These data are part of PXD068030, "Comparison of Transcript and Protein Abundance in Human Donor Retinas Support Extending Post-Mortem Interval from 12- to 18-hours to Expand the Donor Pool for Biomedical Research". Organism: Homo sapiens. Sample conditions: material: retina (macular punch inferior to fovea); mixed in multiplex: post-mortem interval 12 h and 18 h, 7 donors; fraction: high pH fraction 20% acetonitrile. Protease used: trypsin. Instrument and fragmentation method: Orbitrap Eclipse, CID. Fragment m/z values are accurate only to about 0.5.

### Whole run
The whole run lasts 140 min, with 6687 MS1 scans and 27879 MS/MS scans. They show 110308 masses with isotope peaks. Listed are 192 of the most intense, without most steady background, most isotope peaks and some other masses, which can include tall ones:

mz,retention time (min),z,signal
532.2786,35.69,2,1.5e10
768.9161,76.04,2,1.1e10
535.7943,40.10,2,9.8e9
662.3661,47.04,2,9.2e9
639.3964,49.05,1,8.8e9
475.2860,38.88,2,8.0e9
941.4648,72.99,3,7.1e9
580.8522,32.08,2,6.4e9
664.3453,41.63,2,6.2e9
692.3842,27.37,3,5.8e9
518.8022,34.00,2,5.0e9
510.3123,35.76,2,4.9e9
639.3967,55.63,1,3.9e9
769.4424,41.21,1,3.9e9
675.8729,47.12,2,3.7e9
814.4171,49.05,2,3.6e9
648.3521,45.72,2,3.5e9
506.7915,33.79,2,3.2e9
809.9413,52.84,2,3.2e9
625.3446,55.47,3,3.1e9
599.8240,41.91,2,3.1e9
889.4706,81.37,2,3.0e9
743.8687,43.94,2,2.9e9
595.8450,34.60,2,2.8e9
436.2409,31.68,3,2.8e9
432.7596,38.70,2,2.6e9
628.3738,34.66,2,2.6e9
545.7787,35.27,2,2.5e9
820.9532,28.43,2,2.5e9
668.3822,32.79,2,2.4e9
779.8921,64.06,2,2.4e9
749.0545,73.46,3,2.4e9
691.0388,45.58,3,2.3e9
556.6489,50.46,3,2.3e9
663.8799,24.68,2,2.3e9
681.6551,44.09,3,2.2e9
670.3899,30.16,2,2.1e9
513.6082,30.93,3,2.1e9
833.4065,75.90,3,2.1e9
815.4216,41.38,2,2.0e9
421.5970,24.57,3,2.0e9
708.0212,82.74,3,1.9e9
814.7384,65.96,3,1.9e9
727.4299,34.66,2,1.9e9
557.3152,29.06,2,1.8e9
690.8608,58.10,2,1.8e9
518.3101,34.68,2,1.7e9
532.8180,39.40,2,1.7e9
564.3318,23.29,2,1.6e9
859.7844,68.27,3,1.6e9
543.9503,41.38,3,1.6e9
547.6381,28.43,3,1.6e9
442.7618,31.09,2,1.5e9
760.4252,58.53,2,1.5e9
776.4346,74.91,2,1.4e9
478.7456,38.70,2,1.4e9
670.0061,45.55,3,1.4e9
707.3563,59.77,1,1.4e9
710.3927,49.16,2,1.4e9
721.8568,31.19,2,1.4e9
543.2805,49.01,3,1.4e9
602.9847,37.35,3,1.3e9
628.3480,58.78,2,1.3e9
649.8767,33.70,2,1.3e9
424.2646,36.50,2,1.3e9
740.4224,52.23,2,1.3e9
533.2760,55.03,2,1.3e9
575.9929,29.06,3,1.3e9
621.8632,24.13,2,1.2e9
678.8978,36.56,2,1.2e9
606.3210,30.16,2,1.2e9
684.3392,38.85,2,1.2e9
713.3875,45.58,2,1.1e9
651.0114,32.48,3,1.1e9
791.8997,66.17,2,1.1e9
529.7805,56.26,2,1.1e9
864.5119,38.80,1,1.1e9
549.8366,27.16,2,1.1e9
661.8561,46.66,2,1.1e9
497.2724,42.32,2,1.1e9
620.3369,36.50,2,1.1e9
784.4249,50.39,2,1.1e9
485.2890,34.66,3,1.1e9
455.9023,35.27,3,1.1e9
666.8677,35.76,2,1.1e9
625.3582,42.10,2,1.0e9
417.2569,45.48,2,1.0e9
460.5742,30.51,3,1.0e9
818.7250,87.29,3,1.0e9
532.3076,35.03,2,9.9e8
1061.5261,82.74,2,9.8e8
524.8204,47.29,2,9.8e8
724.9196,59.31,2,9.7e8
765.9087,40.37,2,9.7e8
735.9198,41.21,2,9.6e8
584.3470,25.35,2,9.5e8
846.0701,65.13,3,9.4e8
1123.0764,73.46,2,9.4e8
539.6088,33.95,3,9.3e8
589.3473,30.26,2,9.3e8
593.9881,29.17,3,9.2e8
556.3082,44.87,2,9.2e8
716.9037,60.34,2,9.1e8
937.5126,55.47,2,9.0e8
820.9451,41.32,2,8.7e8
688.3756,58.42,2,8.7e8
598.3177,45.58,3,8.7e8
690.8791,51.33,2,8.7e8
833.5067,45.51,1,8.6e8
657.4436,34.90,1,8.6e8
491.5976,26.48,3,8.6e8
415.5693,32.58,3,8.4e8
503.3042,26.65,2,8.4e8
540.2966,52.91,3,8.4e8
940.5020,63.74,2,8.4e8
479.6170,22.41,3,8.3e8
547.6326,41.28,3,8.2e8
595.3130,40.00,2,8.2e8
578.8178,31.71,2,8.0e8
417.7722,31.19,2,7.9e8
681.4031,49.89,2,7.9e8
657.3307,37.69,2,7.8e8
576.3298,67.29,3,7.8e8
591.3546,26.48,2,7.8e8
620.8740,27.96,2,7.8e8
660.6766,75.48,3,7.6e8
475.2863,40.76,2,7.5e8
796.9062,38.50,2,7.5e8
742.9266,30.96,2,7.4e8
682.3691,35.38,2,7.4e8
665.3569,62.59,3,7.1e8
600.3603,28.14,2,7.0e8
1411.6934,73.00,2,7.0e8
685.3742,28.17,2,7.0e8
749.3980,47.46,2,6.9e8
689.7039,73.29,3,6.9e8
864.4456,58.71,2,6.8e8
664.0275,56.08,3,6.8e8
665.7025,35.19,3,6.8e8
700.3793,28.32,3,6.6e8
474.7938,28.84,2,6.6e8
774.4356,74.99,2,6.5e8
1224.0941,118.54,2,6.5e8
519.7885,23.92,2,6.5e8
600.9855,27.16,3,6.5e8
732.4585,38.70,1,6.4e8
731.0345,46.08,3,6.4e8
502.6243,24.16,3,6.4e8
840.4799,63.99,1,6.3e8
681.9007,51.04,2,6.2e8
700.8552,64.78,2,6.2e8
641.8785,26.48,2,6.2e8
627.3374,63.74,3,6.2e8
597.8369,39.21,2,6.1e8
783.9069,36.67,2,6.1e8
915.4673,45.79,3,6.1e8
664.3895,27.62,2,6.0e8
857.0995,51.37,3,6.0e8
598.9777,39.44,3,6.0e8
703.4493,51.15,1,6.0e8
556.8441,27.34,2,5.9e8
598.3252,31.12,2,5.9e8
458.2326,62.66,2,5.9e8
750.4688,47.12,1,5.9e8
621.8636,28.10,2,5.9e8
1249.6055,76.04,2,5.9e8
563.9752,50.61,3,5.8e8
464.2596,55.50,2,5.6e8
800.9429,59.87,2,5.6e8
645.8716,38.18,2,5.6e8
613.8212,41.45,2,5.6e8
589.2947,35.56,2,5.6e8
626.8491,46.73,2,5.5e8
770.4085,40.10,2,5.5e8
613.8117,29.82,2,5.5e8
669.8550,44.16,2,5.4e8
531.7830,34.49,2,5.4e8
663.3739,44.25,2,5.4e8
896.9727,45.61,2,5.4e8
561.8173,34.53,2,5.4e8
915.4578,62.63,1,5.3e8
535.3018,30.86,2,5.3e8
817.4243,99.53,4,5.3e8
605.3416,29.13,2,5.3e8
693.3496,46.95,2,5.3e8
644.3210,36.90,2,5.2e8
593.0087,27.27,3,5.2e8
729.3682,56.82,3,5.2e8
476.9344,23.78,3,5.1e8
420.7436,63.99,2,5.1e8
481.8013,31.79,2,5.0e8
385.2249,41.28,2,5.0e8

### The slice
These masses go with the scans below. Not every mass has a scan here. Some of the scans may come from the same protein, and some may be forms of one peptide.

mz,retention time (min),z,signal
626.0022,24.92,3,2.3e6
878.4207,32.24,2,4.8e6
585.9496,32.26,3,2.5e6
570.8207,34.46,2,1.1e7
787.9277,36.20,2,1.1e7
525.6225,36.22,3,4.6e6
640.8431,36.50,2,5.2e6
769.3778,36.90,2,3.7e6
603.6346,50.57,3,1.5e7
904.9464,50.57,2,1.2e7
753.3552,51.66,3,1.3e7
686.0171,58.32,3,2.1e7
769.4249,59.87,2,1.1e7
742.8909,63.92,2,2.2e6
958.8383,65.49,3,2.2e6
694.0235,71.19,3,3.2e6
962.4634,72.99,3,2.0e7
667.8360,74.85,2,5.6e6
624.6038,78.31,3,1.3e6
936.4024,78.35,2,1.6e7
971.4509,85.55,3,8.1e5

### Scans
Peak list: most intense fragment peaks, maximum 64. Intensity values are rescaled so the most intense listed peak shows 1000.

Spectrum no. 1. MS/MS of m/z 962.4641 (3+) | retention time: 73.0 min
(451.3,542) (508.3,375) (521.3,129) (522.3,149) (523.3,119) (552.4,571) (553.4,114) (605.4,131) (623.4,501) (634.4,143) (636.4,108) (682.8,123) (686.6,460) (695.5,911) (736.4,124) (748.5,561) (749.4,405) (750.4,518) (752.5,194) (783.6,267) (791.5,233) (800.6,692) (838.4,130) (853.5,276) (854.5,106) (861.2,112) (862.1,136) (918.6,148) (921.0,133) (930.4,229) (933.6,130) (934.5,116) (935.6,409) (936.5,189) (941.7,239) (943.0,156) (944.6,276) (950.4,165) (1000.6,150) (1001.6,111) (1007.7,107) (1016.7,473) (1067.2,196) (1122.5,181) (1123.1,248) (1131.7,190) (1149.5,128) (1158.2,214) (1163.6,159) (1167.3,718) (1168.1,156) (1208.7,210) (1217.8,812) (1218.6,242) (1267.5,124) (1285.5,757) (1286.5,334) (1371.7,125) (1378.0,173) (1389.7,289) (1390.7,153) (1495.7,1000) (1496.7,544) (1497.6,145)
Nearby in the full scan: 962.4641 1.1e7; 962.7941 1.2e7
Peaks accounted for: y1 (451.3), y2 (552.4), y2 13C (553.4), y3-H2O (605.4), y3 (623.4), b10-H2O²⁺ (682.8), y9²⁺ (695.5), b11²⁺ (748.5), y4 (752.5), y11-H2O²⁺ (791.5), y11²⁺ (800.6), a5 (838.4), y5 (853.5), y5 13C (854.5), y14-H2O²⁺ (921.0), y14²⁺ (930.4), b14²⁺ (943.0), y6 (1000.6), y6 13C (1001.6), b15²⁺ (1016.7), b17-H2O²⁺ (1122.5), b17²⁺ (1131.7), b18-H2O²⁺ (1158.2), y7 (1163.6), b18²⁺ (1167.3), b19-H2O²⁺ (1208.7), b19²⁺ (1217.8), b9-H2O (1267.5), b9 (1285.5), b9 13C (1286.5), y9-H2O (1371.7), y9 (1389.7), y9 13C (1390.7), b11 (1495.7), b11 13C (1496.7)
Putative peptide: [TMTpro]-TEDTDC[Carbamidomethyl]DGSPLPEYFTEATK[TMTpro] selected as M+1 [0.99]

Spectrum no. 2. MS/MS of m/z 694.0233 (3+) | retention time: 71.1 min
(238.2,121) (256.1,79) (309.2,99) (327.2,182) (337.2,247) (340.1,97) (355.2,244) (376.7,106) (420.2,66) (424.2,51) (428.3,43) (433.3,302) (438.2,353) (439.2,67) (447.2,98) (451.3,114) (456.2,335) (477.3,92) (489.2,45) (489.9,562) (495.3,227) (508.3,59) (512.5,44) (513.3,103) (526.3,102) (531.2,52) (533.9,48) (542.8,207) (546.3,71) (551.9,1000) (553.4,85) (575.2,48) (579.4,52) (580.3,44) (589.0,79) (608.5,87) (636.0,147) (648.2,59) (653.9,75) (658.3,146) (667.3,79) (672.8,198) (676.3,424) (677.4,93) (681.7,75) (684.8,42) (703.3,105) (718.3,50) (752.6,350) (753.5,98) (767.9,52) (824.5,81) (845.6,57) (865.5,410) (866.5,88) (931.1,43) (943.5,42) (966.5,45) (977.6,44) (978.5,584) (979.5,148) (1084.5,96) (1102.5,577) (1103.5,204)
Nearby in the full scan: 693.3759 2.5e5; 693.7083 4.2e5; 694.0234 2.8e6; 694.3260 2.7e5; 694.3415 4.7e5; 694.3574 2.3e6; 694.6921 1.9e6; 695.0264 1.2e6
Peaks accounted for: b4²⁺ (376.7), b1 (420.2), y3 (433.3), b6²⁺ (489.9), y10-H2O²⁺ (542.8), y4 (546.3), y10²⁺ (551.9), y11²⁺ (608.5), b10-H2O²⁺ (672.8), y6 (718.3), b4 (752.6), b4 13C (753.5), b12²⁺ (767.9), b13²⁺ (824.5), b5 (865.5), b5 13C (866.5), b6 (978.5), b6 13C (979.5), y10-H2O (1084.5), y10 (1102.5), y10 13C (1103.5)
Putative peptide: [TMTpro]-DNFALIPEGTN[Deamidated]GIEER [0.95]

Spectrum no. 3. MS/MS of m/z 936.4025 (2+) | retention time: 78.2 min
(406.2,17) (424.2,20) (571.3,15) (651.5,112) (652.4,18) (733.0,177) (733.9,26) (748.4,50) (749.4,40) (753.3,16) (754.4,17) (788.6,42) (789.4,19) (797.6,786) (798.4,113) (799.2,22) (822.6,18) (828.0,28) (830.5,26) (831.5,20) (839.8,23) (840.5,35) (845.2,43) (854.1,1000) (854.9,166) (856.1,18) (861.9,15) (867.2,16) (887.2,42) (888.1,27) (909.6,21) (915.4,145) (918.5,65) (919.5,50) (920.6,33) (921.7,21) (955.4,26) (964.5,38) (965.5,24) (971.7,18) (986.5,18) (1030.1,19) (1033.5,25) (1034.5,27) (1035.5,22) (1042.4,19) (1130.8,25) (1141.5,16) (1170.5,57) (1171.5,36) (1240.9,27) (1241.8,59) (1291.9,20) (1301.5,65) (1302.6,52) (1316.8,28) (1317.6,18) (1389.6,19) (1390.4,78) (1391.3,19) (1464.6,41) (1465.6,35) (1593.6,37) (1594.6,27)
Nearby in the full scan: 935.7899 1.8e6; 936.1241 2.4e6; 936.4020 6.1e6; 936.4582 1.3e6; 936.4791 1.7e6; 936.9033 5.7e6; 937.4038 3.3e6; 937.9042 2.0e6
Peaks accounted for: y4 (571.3), b3 (753.3), b4 (840.5), b5 (955.4), b6 (1042.4), b7 (1170.5), b7 13C (1171.5), b8 (1301.5), b8 13C (1302.6), y11-H2O (1389.6), b9 (1464.6), b9 13C (1465.6), b10 (1593.6), b10 13C (1594.6)
Putative peptide: [TMTpro]-C[Carbamidomethyl]QC[Carbamidomethyl]SDSQMYEIF [0.90]

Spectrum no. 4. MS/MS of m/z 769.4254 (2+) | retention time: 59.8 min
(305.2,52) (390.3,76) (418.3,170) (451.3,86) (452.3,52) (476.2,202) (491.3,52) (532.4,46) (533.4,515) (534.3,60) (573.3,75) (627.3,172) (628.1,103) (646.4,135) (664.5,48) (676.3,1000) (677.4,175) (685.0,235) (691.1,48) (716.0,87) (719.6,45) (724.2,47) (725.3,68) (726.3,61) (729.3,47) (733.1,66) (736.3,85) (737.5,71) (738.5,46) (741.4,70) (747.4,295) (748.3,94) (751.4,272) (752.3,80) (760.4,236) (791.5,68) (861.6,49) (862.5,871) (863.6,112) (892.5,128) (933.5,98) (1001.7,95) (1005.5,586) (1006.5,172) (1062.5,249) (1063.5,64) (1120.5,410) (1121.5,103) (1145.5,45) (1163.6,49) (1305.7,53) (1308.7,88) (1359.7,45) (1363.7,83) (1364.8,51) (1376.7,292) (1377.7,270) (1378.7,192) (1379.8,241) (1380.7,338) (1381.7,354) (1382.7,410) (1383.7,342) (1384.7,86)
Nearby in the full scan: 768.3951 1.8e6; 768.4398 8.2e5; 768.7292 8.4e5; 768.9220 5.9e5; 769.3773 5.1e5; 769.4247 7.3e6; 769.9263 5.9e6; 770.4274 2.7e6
Peaks accounted for: a1 (390.3), b1 (418.3), y4 (476.2), b2 (533.4), b2 13C (534.3), b3 (646.4), y6 (676.3), y6 13C (677.4), a4 (719.6), b4 (747.4), b4 13C (748.3), p-H2O²⁺ (760.4), b5 (862.5), b5 13C (863.6), y8 (892.5), b6 (933.5), y9 (1005.5), y9 13C (1006.5), b7 (1062.5), b7 13C (1063.5), y10 (1120.5), y10 13C (1121.5), b8-H2O (1145.5), b8 (1163.6), b10 (1363.7), b10 13C (1364.8)
Putative peptide: [TMTpro]-IDITDAETLSR [0.99]

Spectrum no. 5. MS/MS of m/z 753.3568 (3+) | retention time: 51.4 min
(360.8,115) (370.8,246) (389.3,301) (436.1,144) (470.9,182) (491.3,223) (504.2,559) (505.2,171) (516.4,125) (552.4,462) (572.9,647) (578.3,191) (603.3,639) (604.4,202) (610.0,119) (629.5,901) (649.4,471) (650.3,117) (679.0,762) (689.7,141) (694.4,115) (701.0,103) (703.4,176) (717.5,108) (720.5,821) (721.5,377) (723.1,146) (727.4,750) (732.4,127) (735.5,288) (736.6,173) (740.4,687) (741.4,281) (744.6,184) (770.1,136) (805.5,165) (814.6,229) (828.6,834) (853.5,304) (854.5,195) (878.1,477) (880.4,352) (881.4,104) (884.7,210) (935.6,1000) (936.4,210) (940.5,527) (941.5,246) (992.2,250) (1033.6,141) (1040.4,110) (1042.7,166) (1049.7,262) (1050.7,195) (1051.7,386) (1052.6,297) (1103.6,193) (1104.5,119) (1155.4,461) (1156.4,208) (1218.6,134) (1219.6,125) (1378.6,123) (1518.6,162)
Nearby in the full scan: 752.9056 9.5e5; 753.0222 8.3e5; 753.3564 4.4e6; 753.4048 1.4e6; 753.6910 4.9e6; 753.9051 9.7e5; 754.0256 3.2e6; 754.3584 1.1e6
Peaks accounted for: b5²⁺ (360.8), y6²⁺ (370.8), y3 (389.3), y8²⁺ (470.9), b2 (491.3), y4 (504.2), y4 13C (505.2), y9²⁺ (552.4), b3 (578.3), y5 (603.3), y5 13C (604.4), y10²⁺ (610.0), b4 (649.4), b4 13C (650.3), y11²⁺ (689.7), b10-H2O²⁺ (694.4), b10²⁺ (703.4), b5 (720.5), b5 13C (721.5), y6 (740.4), y6 13C (741.4), y12²⁺ (770.1), y13²⁺ (805.5), b12²⁺ (828.6), y7 (853.5), y7 13C (854.5), b13²⁺ (878.1), b6 (880.4), b6 13C (881.4), y15²⁺ (884.7), b14²⁺ (935.6), y8 (940.5), y8 13C (941.5), b15²⁺ (992.2), b16-H2O²⁺ (1033.6), b7 (1040.4), b16²⁺ (1042.7), y9 (1103.6), y9 13C (1104.5), b8 (1155.4), b8 13C (1156.4), y10 (1218.6), y10 13C (1219.6), y11 (1378.6), b11 (1518.6)
Putative peptide: [TMTpro]-ADSAAC[Carbamidomethyl]C[Carbamidomethyl]DYSLHVDITR [0.99]

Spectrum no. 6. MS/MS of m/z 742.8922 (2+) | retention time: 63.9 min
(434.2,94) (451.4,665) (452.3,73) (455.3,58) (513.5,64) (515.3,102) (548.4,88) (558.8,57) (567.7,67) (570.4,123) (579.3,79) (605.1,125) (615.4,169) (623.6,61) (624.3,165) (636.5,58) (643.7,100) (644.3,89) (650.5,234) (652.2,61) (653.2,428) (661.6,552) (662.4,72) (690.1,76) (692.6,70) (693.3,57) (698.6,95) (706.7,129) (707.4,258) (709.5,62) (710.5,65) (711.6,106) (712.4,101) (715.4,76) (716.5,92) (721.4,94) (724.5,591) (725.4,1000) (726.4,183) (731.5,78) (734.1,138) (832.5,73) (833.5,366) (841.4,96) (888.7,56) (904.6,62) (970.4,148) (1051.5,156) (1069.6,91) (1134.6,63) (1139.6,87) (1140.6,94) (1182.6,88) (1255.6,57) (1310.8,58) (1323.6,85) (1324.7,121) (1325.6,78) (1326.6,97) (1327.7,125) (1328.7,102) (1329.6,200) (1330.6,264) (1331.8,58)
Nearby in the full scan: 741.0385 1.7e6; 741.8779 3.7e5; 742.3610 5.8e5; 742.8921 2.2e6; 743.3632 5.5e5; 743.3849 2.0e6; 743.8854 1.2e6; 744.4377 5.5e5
Peaks accounted for: b1 (434.2), y4 (515.3), y5 (644.3), p-H2O²⁺ (734.1), b4 (841.4), y7 (904.6), b5 (970.4), y8 (1051.5), b6 (1069.6), b7 (1182.6), b8 (1310.8)
Putative peptide: [TMTpro]-EFMEEVIQR [0.90]

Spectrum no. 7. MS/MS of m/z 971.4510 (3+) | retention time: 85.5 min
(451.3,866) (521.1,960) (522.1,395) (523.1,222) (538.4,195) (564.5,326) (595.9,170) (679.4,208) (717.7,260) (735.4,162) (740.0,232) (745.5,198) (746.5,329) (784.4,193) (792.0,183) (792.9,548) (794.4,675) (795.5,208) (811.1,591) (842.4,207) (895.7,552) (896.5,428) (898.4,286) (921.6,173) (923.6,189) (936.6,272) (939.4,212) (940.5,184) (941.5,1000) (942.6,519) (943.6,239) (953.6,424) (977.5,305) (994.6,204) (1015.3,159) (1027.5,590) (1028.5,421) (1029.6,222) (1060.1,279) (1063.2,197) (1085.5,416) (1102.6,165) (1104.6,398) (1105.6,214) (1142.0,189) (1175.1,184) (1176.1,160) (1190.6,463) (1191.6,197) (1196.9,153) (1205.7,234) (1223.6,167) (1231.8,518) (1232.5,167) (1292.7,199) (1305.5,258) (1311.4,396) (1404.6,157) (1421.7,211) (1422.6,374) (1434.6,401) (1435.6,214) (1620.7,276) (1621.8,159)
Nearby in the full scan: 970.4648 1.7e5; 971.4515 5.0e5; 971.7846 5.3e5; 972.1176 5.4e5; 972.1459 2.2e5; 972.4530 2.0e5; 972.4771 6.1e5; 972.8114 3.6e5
Peaks accounted for: y1 (451.3), y2 (564.5), b7²⁺ (595.9), y3 (679.4), b9²⁺ (717.7), y10²⁺ (740.0), b10²⁺ (746.5), y4 (794.4), y4 13C (795.5), b11²⁺ (811.1), b5 (898.4), y5-H2O (923.6), y5 (941.5), y5 13C (942.6), b14-H2O²⁺ (977.5), b6 (1027.5), b6 13C (1028.5), b15²⁺ (1060.1), y6 (1104.6), y6 13C (1105.6), b7 (1190.6), b7 13C (1191.6), y7 (1205.7), b18²⁺ (1231.8), y8 (1292.7), b8 (1305.5), y9 (1421.7), b9 (1434.6), b9 13C (1435.6), b11 (1620.7), b11 13C (1621.8)
Putative peptide: [TMTpro]-EMFDAEYDEGESTYFDDLK[TMTpro] [0.99]

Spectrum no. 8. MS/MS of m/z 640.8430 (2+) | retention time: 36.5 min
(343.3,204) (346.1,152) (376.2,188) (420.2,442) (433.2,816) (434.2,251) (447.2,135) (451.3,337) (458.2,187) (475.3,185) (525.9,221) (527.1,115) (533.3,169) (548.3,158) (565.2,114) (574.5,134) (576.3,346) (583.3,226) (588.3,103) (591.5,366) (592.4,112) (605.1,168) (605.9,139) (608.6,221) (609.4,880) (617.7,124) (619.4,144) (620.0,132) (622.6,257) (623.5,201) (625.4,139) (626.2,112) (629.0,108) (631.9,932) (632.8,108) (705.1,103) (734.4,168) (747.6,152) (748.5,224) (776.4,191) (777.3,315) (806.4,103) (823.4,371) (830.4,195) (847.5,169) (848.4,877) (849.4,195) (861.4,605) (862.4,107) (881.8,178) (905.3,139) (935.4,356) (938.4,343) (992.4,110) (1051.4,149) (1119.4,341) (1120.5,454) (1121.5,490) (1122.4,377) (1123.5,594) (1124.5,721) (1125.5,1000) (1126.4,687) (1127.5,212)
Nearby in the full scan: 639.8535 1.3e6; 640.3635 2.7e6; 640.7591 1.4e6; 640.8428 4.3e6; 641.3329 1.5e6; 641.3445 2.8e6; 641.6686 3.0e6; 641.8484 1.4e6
Peaks accounted for: b1 (420.2), y4 (433.2), y4 13C (434.2), b2 (533.3), y5 (548.3), p-H2O²⁺ (631.9), b5-H2O (830.4), b5 (848.4), b5 13C (849.4), y8 (861.4), y8 13C (862.4)
Putative peptide: [TMTpro]-DILSDNSGR [0.95]

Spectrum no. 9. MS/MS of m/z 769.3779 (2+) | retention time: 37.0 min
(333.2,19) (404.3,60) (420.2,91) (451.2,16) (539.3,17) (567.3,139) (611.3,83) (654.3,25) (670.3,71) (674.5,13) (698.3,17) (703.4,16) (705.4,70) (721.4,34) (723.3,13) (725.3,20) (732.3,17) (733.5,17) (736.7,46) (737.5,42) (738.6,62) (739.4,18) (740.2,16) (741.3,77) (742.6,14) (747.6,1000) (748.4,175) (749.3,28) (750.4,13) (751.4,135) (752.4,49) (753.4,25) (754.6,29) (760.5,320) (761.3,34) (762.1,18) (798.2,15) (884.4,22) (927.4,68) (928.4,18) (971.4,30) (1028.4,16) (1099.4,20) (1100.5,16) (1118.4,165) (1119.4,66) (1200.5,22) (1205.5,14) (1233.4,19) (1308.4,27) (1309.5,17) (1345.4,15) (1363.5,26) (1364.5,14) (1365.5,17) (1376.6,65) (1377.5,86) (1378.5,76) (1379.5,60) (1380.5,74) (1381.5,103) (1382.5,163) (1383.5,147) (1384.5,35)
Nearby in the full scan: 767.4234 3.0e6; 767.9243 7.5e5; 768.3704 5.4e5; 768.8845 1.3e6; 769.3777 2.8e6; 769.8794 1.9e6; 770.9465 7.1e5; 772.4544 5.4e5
Peaks accounted for: b1 (420.2), b2 (567.3), y5 (611.3), b3 (654.3), b4 (741.3), p-H2O²⁺ (760.5), y8 (884.4), b6 (927.4), b6 13C (928.4), y9 (971.4), b8 (1099.4), y10 (1118.4), y10 13C (1119.4), b9 (1200.5), b10 (1363.5), b10 13C (1364.5)
Putative peptide: [TMTpro]-DFSSGETATYR [0.99]

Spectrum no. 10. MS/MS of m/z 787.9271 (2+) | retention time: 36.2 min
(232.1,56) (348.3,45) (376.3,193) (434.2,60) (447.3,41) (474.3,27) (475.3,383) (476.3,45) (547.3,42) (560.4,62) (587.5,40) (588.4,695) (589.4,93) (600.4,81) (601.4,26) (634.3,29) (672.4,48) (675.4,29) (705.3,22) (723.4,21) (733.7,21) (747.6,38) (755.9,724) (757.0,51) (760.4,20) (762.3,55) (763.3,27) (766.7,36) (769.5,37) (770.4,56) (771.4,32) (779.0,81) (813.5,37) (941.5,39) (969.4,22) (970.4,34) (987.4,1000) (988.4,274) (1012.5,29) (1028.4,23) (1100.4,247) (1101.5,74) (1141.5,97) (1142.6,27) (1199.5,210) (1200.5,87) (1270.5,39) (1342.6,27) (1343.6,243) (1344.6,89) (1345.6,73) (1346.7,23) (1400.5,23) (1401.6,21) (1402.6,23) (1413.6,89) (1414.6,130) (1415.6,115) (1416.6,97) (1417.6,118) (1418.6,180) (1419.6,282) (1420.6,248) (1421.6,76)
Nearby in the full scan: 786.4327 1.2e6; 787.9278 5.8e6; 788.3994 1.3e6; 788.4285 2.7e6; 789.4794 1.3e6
Peaks accounted for: y2 (232.1), a1 (348.3), b1 (376.3), y4 (434.2), a2 (447.3), b2 (475.3), b2 13C (476.3), a3 (560.4), b3 (588.4), b3 13C (589.4), y12²⁺ (600.4), y6 (634.3), y7 (705.3), y8 (762.3), y8 13C (763.3), p-H2O²⁺ (779.0), b5 (813.5), b7 (941.5), y10-H2O (969.4), y10-NH3 (970.4), y10 (987.4), y10 13C (988.4), b8 (1012.5), y11 (1100.4), y11 13C (1101.5), b9 (1141.5), b9 13C (1142.6), y12 (1199.5), y12 13C (1200.5), b11 (1343.6), b11 13C (1344.6), b12 (1400.5), b12 13C (1401.6)
Putative peptide: [TMTpro]-AVIPQGAAESDGR [0.99]

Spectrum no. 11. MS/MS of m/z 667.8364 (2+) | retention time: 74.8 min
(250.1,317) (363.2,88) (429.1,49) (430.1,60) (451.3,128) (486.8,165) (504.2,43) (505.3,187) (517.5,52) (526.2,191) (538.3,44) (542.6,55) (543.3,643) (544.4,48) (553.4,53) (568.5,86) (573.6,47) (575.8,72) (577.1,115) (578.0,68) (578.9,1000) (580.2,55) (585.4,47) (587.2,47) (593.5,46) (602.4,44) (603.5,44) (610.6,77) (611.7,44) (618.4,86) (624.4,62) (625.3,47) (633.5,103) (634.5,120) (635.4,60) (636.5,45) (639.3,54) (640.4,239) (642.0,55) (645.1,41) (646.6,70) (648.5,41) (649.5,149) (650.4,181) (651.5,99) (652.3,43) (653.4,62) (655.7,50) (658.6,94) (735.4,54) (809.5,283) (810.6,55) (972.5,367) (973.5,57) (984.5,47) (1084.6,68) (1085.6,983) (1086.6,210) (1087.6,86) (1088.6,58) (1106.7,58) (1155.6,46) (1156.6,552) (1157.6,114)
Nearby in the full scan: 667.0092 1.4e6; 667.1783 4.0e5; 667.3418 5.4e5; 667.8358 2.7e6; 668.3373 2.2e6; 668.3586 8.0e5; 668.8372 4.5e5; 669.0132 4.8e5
Peaks accounted for: y2 (250.1), y3 (363.2), y4 (526.2), b4 (809.5), b4 13C (810.6), b5 (972.5), b5 13C (973.5), b6 (1085.6), b6 13C (1086.6), b7 (1156.6), b7 13C (1157.6)
Putative peptide: [TMTpro]-EEFVYIAC[Carbamidomethyl] [0.99]

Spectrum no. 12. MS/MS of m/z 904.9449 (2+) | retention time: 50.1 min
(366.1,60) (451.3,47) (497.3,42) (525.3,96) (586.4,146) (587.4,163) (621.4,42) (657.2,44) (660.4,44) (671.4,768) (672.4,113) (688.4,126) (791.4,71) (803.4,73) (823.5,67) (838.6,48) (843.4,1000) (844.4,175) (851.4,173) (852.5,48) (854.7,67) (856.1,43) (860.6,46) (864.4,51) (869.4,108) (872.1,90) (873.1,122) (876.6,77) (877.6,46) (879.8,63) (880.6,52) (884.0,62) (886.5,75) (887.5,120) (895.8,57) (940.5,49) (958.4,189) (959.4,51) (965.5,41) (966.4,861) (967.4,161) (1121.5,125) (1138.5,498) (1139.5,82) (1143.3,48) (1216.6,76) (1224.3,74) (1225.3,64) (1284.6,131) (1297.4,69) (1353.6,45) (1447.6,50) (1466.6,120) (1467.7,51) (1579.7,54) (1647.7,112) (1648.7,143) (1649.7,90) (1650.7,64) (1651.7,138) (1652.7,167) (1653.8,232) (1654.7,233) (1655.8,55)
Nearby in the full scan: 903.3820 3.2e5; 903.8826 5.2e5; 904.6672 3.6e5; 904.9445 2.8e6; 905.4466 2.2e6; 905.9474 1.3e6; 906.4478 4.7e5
Peaks accounted for: a2 (497.3), b2 (525.3), a3 (660.4), y7 (671.4), y7 13C (672.4), b3 (688.4), a4 (823.5), y9 (843.4), y9 13C (844.4), b4 (851.4), b4 13C (852.5), p-H2O²⁺ (895.8), y10-H2O (940.5), y10 (958.4), y10 13C (959.4), b5 (966.4), b5 13C (967.4), y11 (1121.5), b7 (1138.5), b7 13C (1139.5), y12 (1284.6), b10 (1353.6), y13 (1447.6), b11 (1466.6), b11 13C (1467.7)
Putative peptide: [TMTpro]-GYYYN[Deamidated]GDSAGLPAR [0.98]

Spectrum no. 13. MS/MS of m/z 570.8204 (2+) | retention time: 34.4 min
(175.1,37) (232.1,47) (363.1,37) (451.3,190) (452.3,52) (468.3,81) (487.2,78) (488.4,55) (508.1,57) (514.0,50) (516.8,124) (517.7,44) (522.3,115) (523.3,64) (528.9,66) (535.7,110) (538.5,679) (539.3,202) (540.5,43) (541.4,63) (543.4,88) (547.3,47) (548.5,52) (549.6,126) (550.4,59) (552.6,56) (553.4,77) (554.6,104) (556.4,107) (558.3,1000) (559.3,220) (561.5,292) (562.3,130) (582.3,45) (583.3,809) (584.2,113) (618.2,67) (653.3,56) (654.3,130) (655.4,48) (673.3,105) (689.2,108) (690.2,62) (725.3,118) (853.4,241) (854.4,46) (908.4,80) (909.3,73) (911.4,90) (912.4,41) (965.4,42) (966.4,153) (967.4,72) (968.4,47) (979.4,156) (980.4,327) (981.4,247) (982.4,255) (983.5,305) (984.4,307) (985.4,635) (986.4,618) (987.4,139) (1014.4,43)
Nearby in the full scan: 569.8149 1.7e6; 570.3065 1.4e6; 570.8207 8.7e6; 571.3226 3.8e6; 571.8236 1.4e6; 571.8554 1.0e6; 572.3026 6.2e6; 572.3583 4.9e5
Peaks accounted for: y1 (175.1), b1 (468.3), y4 (487.2), y5 (558.3), y5 13C (559.3), b2 (583.3), b2 13C (584.2), b3 (654.3), y6 (673.3), b4 (725.3), b5 (853.4), b5 13C (854.4), b6 (966.4), b6 13C (967.4)
Putative peptide: [TMTpro]-YDAAQLR [0.99]

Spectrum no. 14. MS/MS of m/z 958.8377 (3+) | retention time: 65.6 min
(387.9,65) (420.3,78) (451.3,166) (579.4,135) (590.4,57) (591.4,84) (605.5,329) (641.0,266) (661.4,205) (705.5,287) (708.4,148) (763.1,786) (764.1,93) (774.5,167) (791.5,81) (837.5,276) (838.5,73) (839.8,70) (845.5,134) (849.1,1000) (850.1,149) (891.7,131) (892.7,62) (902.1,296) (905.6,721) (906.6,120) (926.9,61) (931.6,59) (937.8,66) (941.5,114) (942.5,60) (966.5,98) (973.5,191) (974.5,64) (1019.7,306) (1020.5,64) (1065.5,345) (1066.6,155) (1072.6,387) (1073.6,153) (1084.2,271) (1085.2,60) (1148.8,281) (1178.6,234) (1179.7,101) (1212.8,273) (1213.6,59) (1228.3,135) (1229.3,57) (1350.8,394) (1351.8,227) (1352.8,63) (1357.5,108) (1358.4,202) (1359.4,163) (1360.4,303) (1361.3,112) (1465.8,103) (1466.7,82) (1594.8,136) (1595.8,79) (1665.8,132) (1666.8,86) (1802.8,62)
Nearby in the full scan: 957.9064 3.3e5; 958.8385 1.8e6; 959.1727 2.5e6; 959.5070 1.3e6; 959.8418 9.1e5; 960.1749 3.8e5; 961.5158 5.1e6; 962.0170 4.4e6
Peaks accounted for: b5²⁺ (387.9), b1 (420.3), y1 (451.3), y2 (579.4), b3 (590.4), b9²⁺ (605.5), b10²⁺ (641.0), b4 (661.4), b11²⁺ (705.5), y3 (708.4), b12²⁺ (763.1), b5 (774.5), b13²⁺ (791.5), y4 (837.5), y4 13C (838.5), b6 (845.5), b14²⁺ (849.1), y13²⁺ (902.1), b15²⁺ (905.6), y5 (966.5), b7 (973.5), b7 13C (974.5), b17²⁺ (1019.7), y6 (1065.5), y6 13C (1066.6), b8 (1072.6), b8 13C (1073.6), b18²⁺ (1084.2), b19²⁺ (1148.8), y7 (1178.6), y7 13C (1179.7), b20²⁺ (1212.8), y20²⁺ (1228.3), y9 (1350.8), y9 13C (1351.8), y10 (1465.8), y10 13C (1466.7), y11 (1594.8), y11 13C (1595.8), y12 (1665.8), y12 13C (1666.8), y13 (1802.8)
Putative peptide: [TMTpro]-DLGALAQVHAEN[Deamidated]GDIVEEEQK[TMTpro] [0.98]

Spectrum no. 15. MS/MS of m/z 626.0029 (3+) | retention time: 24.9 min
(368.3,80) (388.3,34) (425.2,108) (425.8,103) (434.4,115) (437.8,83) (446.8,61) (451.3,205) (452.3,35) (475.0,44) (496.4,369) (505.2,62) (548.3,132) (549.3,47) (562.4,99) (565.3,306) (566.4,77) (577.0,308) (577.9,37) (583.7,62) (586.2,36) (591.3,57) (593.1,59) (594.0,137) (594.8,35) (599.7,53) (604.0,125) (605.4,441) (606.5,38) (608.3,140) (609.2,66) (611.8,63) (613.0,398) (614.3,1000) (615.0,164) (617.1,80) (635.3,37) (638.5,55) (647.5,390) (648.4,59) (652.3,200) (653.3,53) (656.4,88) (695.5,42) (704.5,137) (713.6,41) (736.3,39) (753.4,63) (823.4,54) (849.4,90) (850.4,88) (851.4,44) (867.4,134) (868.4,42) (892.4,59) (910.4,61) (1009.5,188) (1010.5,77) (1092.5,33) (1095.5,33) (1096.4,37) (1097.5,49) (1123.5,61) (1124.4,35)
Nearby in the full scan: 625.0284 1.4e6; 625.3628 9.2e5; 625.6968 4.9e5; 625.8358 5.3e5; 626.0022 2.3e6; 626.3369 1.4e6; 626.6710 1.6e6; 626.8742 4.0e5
Peaks accounted for: y5²⁺ or y1-NH3 (434.4), y1 (451.3), y1 13C (452.3), b7-H2O²⁺ (496.4), y2-NH3 (548.3), y2-NH3 13C (549.3), b2 or b8²⁺ (562.4), y2 (565.3), y2 13C (566.4), b9-H2O²⁺ (604.0), y9-H2O²⁺ (605.4), b9²⁺ (613.0), y9²⁺ (614.3), y3-NH3 (635.3), b10-H2O²⁺ (647.5), y3 (652.3), y3 13C (653.3), b10²⁺ (656.4), b11-H2O²⁺ (704.5), y4 (753.4), b5 (823.4), y5-H2O (849.4), y5 (867.4), y5 13C (868.4), b6-H2O (892.4), b6 (910.4), b7 (1009.5), b7 13C (1010.5)
Putative peptide: [TMTpro]-QESSSSVNTSNK[TMTpro] [0.99]

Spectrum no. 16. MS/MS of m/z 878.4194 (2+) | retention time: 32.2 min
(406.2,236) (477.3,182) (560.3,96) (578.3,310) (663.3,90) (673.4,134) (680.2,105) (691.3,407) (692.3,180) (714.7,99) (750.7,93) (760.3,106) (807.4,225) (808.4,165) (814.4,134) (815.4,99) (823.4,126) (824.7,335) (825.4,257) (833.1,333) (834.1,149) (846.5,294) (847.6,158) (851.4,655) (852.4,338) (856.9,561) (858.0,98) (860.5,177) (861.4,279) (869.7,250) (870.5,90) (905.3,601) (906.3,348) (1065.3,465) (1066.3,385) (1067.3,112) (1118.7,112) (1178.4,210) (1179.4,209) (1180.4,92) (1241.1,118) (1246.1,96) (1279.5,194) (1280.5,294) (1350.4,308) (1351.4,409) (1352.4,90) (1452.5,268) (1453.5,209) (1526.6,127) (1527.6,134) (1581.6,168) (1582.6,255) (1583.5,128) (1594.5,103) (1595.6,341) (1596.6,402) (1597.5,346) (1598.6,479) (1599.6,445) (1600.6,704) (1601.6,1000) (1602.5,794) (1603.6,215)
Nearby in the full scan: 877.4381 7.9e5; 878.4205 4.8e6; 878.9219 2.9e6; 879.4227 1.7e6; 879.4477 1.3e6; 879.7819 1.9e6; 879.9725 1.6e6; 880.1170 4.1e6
Peaks accounted for: b1 (406.2), b2 (477.3), b3-H2O (560.3), b3 (578.3), b4-H2O (673.4), y5 (680.2), b4 (691.3), b4 13C (692.3), a5 (823.4), b5 (851.4), b5 13C (852.4), y7 (905.3), y7 13C (906.3), y8 (1065.3), y8 13C (1066.3), y9 (1178.4), y10 (1279.5), y11 (1350.4), b10 (1452.5), b10 13C (1453.5), b11 (1581.6)
Putative peptide: [TMTpro]-TATLC[Carbamidomethyl]PQSC[Carbamidomethyl]EER [0.99]

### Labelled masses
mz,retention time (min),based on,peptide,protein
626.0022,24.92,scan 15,[TMTpro]-QESSSSVNTSNK[TMTpro],PTPN13
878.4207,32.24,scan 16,[TMTpro]-TATLC[Carbamidomethyl]PQSC[Carbamidomethyl]EER,VWF
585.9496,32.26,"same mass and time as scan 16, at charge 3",[TMTpro]-TATLC[Carbamidomethyl]PQSC[Carbamidomethyl]EER,VWF
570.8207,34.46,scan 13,[TMTpro]-YDAAQLR,VWF
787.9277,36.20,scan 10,[TMTpro]-AVIPQGAAESDGR,PTPN13
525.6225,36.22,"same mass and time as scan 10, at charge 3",[TMTpro]-AVIPQGAAESDGR,PTPN13
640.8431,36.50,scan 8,[TMTpro]-DILSDNSGR,PTPN13
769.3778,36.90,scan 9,[TMTpro]-DFSSGETATYR,PTPN13
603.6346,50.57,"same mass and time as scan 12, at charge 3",[TMTpro]-GYYYN[Deamidated]GDSAGLPAR,ATG7
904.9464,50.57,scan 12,[TMTpro]-GYYYN[Deamidated]GDSAGLPAR,ATG7
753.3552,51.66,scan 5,[TMTpro]-ADSAAC[Carbamidomethyl]C[Carbamidomethyl]DYSLHVDITR,DPYSL4
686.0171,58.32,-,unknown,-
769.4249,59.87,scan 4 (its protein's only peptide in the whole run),[TMTpro]-IDITDAETLSR,CDHR1 (rests on one peptide)
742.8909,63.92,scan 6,[TMTpro]-EFMEEVIQR,VWF
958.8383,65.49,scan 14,[TMTpro]-DLGALAQVHAEN[Deamidated]GDIVEEEQK[TMTpro],DPYSL4
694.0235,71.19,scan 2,[TMTpro]-DNFALIPEGTN[Deamidated]GIEER,DPYSL4
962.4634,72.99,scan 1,[TMTpro]-TEDTDC[Carbamidomethyl]DGSPLPEYFTEATK[TMTpro] selected as M+1,PTPN13
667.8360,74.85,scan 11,[TMTpro]-EEFVYIAC[Carbamidomethyl],PTPN13
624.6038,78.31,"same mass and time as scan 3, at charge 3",[TMTpro]-C[Carbamidomethyl]QC[Carbamidomethyl]SDSQMYEIF,DPYSL4
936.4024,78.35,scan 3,[TMTpro]-C[Carbamidomethyl]QC[Carbamidomethyl]SDSQMYEIF,DPYSL4
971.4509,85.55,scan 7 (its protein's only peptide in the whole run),[TMTpro]-EMFDAEYDEGESTYFDDLK[TMTpro],BMS1 (rests on one peptide)

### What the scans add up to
- Scans 1, 8, 9, 10, 11 and 15: 6 peptides of Tyrosine-protein phosphatase non-receptor type 13 (PTPN13, Q12923). These scans cover residues 257-265, 312-322, 1339-1350, 1399-1411, 2099-2118 and 2275-2282 of its 2485 residues.
- Scans 2, 3, 5 and 14: 4 peptides of Dihydropyrimidinase-related protein 4 (DPYSL4, O14531). These scans cover residues 127-143, 174-185, 190-210 and 346-361 of its 572 residues.
- Scans 6, 13 and 16: 3 peptides of von Willebrand factor (VWF, P04275). These scans cover residues 1122-1133, 1519-1527 and 1831-1837 of its 2813 residues.